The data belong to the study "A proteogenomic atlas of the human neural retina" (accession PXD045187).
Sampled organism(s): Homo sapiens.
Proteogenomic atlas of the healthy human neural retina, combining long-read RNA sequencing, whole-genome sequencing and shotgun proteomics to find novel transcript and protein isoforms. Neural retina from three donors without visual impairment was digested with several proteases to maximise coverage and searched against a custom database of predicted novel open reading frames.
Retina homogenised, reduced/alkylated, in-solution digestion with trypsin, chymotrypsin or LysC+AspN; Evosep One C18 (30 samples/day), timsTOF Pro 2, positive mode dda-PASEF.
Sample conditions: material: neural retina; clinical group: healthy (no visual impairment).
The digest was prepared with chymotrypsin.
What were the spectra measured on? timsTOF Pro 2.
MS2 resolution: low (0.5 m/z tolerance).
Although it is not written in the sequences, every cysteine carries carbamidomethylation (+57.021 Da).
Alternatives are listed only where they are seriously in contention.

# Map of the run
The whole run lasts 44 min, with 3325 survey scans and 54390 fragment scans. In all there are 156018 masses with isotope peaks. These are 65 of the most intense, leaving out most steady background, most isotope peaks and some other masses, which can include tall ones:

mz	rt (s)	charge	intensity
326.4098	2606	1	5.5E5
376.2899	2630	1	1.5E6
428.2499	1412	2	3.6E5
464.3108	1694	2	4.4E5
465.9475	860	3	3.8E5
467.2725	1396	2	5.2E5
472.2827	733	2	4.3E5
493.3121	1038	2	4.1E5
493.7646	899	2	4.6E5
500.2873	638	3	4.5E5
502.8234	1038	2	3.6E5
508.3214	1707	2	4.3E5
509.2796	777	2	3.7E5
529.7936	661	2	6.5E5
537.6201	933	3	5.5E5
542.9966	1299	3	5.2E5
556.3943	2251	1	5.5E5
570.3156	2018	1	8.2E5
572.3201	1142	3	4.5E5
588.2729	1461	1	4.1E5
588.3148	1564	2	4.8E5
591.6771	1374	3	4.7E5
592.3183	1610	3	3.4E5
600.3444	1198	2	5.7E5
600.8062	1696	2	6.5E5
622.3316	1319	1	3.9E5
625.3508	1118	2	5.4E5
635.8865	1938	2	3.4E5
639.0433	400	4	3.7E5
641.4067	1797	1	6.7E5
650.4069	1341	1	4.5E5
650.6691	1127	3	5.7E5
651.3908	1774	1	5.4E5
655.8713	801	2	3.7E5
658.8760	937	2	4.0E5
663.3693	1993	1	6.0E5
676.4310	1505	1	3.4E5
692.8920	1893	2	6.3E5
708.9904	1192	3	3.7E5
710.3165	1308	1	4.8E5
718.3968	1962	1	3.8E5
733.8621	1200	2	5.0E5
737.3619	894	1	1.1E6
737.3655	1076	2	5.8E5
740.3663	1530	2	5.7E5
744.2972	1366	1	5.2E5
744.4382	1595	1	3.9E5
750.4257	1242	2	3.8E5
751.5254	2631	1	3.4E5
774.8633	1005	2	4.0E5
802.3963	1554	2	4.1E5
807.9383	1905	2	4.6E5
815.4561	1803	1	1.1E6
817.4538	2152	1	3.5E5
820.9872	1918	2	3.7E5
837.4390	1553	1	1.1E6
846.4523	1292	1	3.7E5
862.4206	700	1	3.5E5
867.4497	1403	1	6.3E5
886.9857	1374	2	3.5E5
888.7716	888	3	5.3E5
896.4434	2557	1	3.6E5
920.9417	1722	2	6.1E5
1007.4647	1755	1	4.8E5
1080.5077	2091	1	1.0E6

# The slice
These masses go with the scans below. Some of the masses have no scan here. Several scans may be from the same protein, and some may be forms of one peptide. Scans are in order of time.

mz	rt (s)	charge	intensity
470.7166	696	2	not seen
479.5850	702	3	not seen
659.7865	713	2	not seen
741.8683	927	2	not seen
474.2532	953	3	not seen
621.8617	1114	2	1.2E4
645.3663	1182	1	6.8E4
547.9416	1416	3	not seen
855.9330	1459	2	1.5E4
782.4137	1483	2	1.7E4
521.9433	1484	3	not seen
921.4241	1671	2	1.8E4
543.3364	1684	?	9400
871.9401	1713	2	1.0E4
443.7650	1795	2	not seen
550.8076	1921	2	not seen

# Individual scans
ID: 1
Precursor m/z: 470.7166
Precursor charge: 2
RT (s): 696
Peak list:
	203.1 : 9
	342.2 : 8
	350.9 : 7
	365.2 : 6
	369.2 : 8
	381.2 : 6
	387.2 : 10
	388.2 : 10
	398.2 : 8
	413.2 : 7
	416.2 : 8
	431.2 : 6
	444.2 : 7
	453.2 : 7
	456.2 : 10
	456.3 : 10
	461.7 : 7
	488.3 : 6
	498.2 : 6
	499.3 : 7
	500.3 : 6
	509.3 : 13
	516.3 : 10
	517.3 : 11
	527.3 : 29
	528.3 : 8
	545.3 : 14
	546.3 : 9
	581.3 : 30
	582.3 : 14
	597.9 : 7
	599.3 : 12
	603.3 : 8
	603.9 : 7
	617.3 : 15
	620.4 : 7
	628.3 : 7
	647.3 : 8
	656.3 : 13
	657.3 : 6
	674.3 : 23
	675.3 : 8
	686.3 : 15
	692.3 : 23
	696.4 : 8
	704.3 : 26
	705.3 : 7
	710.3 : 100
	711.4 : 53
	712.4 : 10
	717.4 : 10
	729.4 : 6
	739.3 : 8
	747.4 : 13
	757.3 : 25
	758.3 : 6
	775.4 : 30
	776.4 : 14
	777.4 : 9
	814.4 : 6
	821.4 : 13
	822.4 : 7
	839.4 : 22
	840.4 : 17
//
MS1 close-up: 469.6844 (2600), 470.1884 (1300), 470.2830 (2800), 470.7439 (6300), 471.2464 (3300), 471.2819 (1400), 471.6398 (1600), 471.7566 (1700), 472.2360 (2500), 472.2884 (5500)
Fragment matches: 453.2 y4 | 581.3 y5 | 710.3 y6 | 839.4 y7 | 488.3 b4 | 617.3 b5 | 704.3 b6 | 775.4 b7 | 692.3 y6-H2O | 821.4 y7-H2O | 342.2 b3-H2O | 599.3 b5-H2O | 686.3 b6-H2O | 757.3 b7-H2O | 203.1 a2 | 747.4 a7 | 461.7 precursor-H2O(2+) | 582.3 y5 isotope | 705.3 b6 isotope | 711.4 y6 isotope | 776.4 b7 isotope
Best match: TEEKESAF, probability 0.99

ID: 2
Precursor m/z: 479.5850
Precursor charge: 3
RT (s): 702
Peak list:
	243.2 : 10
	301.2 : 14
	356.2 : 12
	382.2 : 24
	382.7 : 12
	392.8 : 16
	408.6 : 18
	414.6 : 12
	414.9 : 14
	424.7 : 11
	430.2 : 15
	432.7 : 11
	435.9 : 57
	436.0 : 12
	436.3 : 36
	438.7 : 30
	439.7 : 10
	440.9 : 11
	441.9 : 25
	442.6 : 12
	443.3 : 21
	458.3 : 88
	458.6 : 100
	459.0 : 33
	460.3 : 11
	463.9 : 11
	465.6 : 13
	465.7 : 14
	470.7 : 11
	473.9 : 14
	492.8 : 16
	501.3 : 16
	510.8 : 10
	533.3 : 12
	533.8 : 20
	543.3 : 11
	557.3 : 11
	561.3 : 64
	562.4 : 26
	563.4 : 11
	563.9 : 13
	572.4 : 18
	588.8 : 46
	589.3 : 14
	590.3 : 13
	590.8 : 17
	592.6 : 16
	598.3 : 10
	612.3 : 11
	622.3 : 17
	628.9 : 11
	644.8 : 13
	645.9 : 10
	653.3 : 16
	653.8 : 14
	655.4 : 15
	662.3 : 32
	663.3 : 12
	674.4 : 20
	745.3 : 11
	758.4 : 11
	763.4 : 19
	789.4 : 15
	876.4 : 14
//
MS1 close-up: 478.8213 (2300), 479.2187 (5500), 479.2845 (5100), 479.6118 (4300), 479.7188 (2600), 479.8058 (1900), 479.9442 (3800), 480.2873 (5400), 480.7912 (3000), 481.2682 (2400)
Fragment matches: 460.3 y4 | 561.3 y5 | 674.4 y6 | 789.4 y7 | 501.3 b4 | 763.4 b6 | 382.2 b6(2+) | 876.4 b7 | 438.7 b7(2+) | 588.8 b10(2+) | 653.3 b11(2+) | 435.9 b11(3+) | 562.4 y5 isotope
Best match: SREKM[Oxidation]DLTAKEL, probability 0.99

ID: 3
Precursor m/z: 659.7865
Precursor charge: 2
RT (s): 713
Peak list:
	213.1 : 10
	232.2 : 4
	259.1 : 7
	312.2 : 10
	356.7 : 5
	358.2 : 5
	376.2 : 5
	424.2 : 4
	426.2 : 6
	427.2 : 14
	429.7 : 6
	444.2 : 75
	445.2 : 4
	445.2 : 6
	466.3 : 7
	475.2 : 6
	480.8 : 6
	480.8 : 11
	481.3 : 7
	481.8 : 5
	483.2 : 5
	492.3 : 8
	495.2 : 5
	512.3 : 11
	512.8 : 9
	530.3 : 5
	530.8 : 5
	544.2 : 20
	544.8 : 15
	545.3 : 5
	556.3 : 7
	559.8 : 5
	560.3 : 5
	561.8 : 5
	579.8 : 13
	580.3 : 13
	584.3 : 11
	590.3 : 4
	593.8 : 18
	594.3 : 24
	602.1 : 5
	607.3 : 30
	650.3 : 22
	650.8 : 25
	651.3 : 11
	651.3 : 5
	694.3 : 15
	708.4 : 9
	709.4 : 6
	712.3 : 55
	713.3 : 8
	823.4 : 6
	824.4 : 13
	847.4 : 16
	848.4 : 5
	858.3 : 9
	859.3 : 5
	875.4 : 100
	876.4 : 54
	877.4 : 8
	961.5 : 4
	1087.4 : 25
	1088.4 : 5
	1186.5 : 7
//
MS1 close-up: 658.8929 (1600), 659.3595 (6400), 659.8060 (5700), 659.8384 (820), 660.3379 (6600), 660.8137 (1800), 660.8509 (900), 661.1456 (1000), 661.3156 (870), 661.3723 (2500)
Fragment matches: 232.2 y2 | 444.2 y4 | 607.3 y5 | 483.2 b5 | 584.3 b6 | 712.3 b7 | 875.4 b8 | 1087.4 b10 | 544.2 b10(2+) | 1186.5 b11 | 593.8 b11(2+) | 426.2 y4-H2O | 427.2 y4-NH3 | 590.3 y5-NH3 | 466.3 b5-NH3 | 694.3 b7-H2O | 858.3 b8-NH3 | 556.3 a6 | 847.4 a8 | 650.8 precursor-H2O(2+) | 445.2 y4 isotope | 713.3 b7 isotope | 859.3 b8-NH3 isotope | 876.4 b8 isotope | 1088.4 b10 isotope
Best match: GNHSSTQYPDVN, probability 0.99

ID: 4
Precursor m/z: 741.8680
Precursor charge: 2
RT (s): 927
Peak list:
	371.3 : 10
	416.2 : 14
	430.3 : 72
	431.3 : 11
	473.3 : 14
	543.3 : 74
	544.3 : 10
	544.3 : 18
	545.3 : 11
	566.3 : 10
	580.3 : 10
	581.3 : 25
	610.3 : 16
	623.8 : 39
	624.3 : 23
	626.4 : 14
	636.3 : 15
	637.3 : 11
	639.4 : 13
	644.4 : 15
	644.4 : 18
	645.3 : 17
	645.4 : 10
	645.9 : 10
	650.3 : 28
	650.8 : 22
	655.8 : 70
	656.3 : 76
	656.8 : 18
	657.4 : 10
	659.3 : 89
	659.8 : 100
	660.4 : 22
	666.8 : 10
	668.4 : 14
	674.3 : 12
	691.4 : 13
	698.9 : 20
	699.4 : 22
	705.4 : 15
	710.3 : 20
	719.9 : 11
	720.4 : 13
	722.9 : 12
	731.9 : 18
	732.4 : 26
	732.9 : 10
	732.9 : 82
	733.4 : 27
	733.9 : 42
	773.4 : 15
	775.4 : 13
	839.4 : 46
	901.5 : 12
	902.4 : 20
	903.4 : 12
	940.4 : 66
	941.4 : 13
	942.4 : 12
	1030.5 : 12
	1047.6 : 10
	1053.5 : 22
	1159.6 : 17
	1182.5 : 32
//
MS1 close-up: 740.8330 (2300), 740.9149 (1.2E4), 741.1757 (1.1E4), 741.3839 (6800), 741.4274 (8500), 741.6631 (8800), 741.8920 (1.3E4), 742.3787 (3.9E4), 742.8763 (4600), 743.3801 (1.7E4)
Relative to scan 1, this peptide measures about 542.30 Da heavier. The peaks in common include scan 1's y5, y6 and y7. Shifted by that mass: scan 1's b4 to 1030.5 (b9 here), b5 to 1159.6 (b10 here).
Fragment matches: 581.3 y5 | 710.3 y6 | 839.4 y7 | 940.4 y8 | 1053.5 y9 | 1182.5 y10 | 655.8 y11(2+) | 691.4 y12(2+) | 430.3 b4 | 543.3 b5 | 644.4 b6 | 773.4 b7 | 902.4 b8 | 1030.5 b9 | 1159.6 b10 | 623.8 b11(2+) | 659.3 b12(2+) | 626.4 b6-H2O | 732.9 precursor-H2O(2+) | 431.3 b4 isotope | 544.3 b5 isotope | 903.4 b8 isotope | 941.4 y8 isotope
Best match: TAKELTEEKESAF, probability 0.99

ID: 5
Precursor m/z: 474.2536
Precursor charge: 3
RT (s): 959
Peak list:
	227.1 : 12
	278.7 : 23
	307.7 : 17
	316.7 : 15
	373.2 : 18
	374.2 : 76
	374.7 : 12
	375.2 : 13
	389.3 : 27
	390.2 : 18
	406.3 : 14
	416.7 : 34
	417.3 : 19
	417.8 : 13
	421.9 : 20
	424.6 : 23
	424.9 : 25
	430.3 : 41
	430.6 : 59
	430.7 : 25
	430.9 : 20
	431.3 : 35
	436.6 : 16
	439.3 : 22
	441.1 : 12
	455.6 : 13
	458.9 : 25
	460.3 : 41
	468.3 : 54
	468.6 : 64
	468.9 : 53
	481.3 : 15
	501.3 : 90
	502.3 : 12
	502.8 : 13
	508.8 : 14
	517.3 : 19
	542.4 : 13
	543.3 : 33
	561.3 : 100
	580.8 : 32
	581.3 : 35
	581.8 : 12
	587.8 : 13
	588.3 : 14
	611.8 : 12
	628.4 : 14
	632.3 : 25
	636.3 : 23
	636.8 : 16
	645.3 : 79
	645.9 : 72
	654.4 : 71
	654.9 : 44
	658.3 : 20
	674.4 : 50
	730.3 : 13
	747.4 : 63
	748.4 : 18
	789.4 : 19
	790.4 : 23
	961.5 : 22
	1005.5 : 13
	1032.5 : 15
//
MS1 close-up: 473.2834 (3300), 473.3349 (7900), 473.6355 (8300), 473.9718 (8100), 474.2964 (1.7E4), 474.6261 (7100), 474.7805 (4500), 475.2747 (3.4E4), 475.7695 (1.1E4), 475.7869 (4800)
Relative to scan 2, the neutral mass is about 15.99 Da lighter. The peaks in common include scan 2's b4, y4, y5, y6 and y7. Moved by the same mass, divided by the ion's charge: scan 2's b6 to 747.4, b6(2+) to 374.2, b10(2+) to 580.8, b11(2+) to 645.3.
Fragment matches: 389.3 y3 | 460.3 y4 | 561.3 y5 | 674.4 y6 | 789.4 y7 | 373.2 b3 | 501.3 b4 | 632.3 b5 | 316.7 b5(2+) | 747.4 b6 | 374.2 b6(2+) | 961.5 b8 | 481.3 b8(2+) | 1032.5 b9 | 580.8 b10(2+) | 645.3 b11(2+) | 227.1 b2-NH3 | 421.9 b7-H2O(2+) | 636.3 b11-H2O(2+) | 430.6 b7(2+) or b11(3+) | 468.6 precursor-H2O(3+) | 502.3 b4 isotope | 748.4 b6 isotope
Best match: SREKMDLTAKEL, probability 0.99

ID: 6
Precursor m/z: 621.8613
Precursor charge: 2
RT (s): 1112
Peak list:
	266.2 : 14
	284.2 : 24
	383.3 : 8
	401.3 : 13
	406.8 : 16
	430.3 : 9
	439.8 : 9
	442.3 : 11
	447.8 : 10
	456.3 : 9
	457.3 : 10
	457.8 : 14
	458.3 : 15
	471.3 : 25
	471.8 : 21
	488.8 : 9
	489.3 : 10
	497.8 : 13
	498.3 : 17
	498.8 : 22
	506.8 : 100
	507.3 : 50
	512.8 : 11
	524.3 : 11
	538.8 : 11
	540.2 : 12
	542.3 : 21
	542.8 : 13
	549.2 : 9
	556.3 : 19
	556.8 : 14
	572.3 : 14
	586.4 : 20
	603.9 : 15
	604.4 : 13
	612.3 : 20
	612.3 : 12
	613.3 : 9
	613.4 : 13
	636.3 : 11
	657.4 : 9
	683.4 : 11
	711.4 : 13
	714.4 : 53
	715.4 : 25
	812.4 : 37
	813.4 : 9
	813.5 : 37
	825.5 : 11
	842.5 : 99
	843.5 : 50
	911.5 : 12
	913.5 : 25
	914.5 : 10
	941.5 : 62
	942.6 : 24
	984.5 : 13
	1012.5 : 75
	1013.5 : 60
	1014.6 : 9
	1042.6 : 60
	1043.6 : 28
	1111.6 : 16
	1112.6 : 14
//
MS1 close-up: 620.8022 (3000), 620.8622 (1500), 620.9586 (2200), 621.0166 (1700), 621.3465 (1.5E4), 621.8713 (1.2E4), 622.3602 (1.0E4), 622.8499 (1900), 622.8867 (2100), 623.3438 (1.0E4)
Fragment matches: 430.3 y5 | 586.4 y6 | 714.4 y7 | 842.5 y8 | 941.5 y9 | 1042.6 y10 | 572.3 y11(2+) | 401.3 b4 | 657.4 b6 | 1012.5 b10 | 506.8 b10(2+) | 1111.6 b11 | 825.5 y8-NH3 | 383.3 b4-H2O | 284.2 b3-H2O or y3-H2O | 471.3 y9(2+) or b9(2+) | 715.4 y7 isotope | 843.5 y8 isotope | 942.6 y9 isotope | 1013.5 b10 isotope | 1043.6 y10 isotope | 1112.6 b11 isotope
Best match: VTTVQQRGAAVI, probability 0.99

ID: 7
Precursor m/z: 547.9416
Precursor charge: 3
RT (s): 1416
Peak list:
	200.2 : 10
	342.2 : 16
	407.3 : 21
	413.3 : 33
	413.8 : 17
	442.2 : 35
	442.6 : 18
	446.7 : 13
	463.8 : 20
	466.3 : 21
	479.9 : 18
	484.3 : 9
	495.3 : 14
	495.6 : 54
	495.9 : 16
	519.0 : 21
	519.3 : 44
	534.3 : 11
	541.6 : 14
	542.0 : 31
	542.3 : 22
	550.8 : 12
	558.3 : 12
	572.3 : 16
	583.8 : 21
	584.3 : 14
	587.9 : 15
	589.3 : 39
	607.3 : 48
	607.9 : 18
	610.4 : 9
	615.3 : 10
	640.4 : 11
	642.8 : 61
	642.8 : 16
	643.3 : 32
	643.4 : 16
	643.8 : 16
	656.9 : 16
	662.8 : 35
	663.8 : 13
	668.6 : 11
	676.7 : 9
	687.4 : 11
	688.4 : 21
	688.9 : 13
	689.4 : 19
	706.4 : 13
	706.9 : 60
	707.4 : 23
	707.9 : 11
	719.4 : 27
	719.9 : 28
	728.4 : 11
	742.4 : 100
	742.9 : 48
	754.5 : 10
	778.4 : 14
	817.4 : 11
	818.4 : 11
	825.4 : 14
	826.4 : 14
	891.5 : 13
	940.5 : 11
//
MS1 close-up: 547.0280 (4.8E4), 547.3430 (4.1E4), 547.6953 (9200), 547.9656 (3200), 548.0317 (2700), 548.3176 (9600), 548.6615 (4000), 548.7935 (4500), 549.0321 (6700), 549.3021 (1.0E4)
Fragment matches: 589.3 y4 | 688.4 y5 | 825.4 y6 | 413.3 y6(2+) | 940.5 y7 | 550.8 y8(2+) | 607.3 y9(2+) | 642.8 y10(2+) | 706.9 y11(2+) | 742.4 y12(2+) | 495.6 y12(3+) | 519.3 y13(3+) | 817.4 b8 | 662.8 b12(2+) | 442.2 b12(3+) | 719.4 b13(2+)
Best match: SAAKAICDHVRDIW, probability 0.99

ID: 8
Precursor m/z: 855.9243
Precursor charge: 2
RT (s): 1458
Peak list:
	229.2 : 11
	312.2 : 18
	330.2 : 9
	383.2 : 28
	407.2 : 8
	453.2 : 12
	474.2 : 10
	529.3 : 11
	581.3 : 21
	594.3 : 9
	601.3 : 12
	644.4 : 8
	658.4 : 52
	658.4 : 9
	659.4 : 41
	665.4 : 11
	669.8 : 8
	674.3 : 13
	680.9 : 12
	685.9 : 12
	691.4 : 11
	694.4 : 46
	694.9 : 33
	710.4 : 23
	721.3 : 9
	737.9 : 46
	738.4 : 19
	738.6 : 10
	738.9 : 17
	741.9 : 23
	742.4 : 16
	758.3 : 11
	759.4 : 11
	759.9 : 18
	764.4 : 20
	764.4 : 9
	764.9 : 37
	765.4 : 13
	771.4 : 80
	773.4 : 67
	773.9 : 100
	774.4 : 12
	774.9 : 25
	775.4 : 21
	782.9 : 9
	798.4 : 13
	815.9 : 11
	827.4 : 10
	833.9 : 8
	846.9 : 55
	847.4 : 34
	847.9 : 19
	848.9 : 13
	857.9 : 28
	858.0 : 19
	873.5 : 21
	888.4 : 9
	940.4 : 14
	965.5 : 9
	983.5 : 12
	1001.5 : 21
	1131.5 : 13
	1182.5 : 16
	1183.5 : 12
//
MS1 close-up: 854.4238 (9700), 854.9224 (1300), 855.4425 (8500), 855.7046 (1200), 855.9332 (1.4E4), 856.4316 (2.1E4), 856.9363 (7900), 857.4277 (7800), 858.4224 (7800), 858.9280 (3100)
Relative to scan 4, the neutral mass is about 228.11 Da heavier. Shared peaks include that scan's y5, y6, y8, y10 and y12(2+). Shifted by that mass, divided by the ion's charge: that scan's b4 to 658.4 (b6 here), b5 to 771.4 (b7 here), b7 to 1001.5 (b9 here), b11(2+) to 737.9 (b13(2+) here), b12(2+) to 773.4 (b14(2+) here).
Fragment matches: 453.2 y4 | 581.3 y5 | 710.4 y6 | 940.4 y8 | 1182.5 y10 | 691.4 y12(2+) | 741.9 y13(2+) | 798.4 y14(2+) | 229.2 b2 | 330.2 b3 | 529.3 b5 | 658.4 b6 | 771.4 b7 | 1001.5 b9 | 694.4 b12(2+) | 737.9 b13(2+) | 773.4 b14(2+) | 312.2 b3-H2O | 383.2 b4-H2O | 983.5 b9-H2O | 846.9 precursor-H2O(2+) | 1183.5 y10 isotope
Best match: DLTAKELTEEKESAF, probability 0.99

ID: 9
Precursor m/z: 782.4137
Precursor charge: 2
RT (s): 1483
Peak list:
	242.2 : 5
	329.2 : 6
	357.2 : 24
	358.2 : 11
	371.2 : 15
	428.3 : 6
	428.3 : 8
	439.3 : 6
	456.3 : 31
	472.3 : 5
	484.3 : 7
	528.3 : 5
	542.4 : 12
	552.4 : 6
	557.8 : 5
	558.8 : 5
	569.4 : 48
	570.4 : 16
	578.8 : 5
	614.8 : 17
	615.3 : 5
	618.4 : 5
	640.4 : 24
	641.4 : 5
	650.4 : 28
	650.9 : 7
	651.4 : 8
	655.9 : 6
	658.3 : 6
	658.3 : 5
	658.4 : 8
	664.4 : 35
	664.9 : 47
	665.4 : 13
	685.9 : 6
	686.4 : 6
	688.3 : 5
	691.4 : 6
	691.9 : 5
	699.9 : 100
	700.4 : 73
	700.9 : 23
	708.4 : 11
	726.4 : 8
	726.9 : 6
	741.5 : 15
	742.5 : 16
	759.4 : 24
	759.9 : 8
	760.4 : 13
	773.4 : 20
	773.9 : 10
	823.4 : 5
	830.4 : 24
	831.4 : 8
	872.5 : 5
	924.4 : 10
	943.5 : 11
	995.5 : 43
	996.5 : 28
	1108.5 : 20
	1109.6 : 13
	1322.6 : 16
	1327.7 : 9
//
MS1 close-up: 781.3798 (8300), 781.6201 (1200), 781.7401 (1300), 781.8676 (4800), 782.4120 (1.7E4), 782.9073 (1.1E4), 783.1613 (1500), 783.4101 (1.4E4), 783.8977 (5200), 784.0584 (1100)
Fragment matches: 708.4 y6 | 823.4 y7 | 924.4 y8 | 995.5 y9 | 1108.5 y10 | 1322.6 y12 | 242.2 b2 | 357.2 b3 | 456.3 b4 | 569.4 b5 | 640.4 b6 | 741.5 b7 | 371.2 b7(2+) | 614.8 b11(2+) | 1327.7 b12 | 664.4 b12(2+) | 699.9 b13(2+) | 691.4 y6-NH3 | 439.3 b4-NH3 | 552.4 b5-NH3 | 329.2 a3 | 428.3 a4 | 773.4 precursor-H2O(2+) | 570.4 b5 isotope | 641.4 b6 isotope | 996.5 y9 isotope | 1109.6 y10 isotope
Best match: LKDVIATDKEDVAF, probability 0.99

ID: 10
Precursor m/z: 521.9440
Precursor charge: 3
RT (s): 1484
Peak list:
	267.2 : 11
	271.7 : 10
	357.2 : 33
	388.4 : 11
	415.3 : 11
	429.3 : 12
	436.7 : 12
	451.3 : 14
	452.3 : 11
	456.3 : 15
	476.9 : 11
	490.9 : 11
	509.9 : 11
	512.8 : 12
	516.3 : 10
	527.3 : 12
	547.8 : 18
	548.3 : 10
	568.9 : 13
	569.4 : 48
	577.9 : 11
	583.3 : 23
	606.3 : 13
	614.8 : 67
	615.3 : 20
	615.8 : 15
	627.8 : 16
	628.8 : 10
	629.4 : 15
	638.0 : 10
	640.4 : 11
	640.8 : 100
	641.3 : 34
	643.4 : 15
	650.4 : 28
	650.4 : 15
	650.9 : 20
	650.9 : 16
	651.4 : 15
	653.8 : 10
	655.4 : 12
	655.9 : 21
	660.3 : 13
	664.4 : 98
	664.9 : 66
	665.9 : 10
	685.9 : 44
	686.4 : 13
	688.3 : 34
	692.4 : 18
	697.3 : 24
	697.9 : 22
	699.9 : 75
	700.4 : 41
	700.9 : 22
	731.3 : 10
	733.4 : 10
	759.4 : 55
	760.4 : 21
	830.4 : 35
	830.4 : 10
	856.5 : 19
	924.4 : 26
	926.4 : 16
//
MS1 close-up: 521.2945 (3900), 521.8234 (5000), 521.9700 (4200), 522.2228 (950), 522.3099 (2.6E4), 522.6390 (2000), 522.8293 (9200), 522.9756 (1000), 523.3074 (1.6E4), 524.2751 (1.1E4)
The same neutral mass as scan 9, in a different charge state and at about the same time. Shared peaks include that scan's b3, b4, b5, b6, b11(2+), b12(2+), b13(2+) and y8.
Fragment matches: 451.3 y4 | 924.4 y8 | 357.2 b3 | 456.3 b4 | 569.4 b5 | 640.4 b6 | 856.5 b8 | 614.8 b11(2+) | 664.4 b12(2+) | 699.9 b13(2+) | 516.3 precursor-H2O(3+)
Best match: LKDVIATDKEDVAF, probability 0.99

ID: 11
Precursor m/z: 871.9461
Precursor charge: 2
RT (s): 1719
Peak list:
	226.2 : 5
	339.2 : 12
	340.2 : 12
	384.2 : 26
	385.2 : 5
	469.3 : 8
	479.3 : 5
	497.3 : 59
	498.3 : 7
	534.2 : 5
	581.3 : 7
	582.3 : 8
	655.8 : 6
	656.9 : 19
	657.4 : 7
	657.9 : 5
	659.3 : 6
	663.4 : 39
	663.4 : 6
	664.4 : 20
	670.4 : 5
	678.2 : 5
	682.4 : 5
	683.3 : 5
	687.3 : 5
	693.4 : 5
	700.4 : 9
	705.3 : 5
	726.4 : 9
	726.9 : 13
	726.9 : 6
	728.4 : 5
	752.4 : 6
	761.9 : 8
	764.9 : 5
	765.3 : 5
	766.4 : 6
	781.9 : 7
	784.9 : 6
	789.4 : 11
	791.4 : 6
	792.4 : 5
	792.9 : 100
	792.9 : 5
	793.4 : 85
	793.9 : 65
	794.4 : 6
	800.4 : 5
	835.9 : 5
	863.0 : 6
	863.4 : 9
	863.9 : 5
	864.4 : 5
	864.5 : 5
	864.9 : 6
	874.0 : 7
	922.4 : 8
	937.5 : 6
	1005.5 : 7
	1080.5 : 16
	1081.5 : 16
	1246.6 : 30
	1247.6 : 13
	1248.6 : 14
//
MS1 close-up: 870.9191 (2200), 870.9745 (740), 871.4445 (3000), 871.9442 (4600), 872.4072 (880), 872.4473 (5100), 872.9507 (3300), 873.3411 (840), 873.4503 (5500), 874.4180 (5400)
Fragment matches: 663.4 y7 | 791.4 y8 | 922.4 y9 | 1246.6 y12 | 792.9 y15(2+) | 384.2 b4 | 497.3 b5 | 693.4 b7 | 1080.5 b10 | 1248.6 b12 | 789.4 b16(2+) | 479.3 b5-H2O | 469.3 a5 | 863.0 precursor-H2O(2+) | 385.2 b4 isotope | 498.3 b5 isotope | 1247.6 y12 isotope
Best match: ASPQLPVQMQPAGKSGF, probability 0.99

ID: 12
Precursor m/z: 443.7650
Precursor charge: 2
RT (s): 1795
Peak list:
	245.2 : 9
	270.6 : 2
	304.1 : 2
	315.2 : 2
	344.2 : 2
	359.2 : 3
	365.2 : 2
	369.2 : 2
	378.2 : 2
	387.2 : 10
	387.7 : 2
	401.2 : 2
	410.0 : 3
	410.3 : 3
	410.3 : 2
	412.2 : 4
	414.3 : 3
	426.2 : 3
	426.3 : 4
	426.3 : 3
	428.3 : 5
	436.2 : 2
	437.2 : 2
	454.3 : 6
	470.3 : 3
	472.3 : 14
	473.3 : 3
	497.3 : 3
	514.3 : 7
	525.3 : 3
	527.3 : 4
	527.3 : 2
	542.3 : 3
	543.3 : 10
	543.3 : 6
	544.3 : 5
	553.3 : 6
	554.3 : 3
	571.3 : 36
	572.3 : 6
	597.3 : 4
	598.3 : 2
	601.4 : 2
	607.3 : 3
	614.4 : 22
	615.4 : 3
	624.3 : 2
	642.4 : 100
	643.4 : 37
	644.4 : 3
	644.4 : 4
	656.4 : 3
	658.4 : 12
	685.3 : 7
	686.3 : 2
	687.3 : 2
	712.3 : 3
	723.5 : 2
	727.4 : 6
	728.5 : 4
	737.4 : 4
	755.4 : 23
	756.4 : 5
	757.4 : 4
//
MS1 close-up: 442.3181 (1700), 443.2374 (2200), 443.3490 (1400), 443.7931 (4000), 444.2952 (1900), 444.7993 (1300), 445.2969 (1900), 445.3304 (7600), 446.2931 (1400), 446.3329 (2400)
Fragment matches: 245.2 y2 | 315.2 b3 | 428.3 b4 | 543.3 b5 | 642.4 b6 | 755.4 b7 | 410.3 b4-H2O | 525.3 b5-H2O | 624.3 b6-H2O | 737.4 b7-H2O | 614.4 a6 | 643.4 b6 isotope | 756.4 b7 isotope
Best match: AKDIDVLI, probability 0.75; or KDLDVAIL, probability 0.15
Different peptides fit this precursor.

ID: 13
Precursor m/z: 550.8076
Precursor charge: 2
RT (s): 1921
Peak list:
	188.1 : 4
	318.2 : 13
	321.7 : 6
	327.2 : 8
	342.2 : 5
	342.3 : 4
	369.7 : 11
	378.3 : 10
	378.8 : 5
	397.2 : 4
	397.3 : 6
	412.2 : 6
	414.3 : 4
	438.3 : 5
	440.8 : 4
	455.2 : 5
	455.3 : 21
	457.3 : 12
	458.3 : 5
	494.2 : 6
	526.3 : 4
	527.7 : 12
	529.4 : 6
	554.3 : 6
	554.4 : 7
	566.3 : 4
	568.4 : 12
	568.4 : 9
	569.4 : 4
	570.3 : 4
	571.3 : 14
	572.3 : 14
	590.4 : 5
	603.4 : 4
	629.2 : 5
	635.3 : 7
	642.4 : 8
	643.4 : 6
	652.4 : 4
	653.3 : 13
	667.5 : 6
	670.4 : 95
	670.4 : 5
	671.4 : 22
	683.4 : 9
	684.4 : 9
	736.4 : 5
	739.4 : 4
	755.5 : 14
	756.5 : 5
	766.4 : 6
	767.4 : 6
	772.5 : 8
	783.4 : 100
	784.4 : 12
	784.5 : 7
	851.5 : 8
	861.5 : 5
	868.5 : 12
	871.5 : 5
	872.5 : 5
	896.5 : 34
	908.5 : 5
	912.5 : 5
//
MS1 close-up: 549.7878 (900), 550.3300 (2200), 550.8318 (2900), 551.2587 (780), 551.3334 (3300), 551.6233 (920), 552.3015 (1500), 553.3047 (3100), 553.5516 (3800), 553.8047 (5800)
Fragment matches: 318.2 y2 | 772.5 y6 | 871.5 y7 | 457.3 b4 | 571.3 b5 | 670.4 b6 | 783.4 b7 | 896.5 b8 | 554.3 b5-NH3 | 652.4 b6-H2O | 653.3 b6-NH3 | 766.4 b7-NH3 | 642.4 a6 | 868.5 a8 | 755.5 y6-NH3 or a7 | 458.3 b4 isotope | 784.4 b7 isotope
Best match: NDVKNVIIW, probability 0.99

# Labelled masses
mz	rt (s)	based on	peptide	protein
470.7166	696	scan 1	TEEKESAF	MDH1
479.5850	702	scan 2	SREKM[Oxidation]DLTAKEL	MDH1
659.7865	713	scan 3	GNHSSTQYPDVN	MDH1
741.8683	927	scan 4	TAKELTEEKESAF	MDH1
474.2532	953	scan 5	SREKMDLTAKEL	MDH1
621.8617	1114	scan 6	VTTVQQRGAAVI	MDH1
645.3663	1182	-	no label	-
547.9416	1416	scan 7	SAAKAICDHVRDIW	MDH1
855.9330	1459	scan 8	DLTAKELTEEKESAF	MDH1
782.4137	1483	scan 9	LKDVIATDKEDVAF	MDH1
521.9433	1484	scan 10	LKDVIATDKEDVAF	MDH1
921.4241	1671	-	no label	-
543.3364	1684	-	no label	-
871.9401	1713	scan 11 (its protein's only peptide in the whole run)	ASPQLPVQMQPAGKSGF	GPS2 (rests on one peptide)
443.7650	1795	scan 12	AKDIDVLI (uncertain)	-
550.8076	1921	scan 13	NDVKNVIIW	MDH1

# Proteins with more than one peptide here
- Scans 1, 2, 3, 4, 5, 6, 7, 8, 9, 10 and 13: 9 peptides of Malate dehydrogenase, cytoplasmic (MDH1, P40925). These scans cover residues 65-78, 176-196, 224-235, 245-258 and 309-328 of its 334 residues.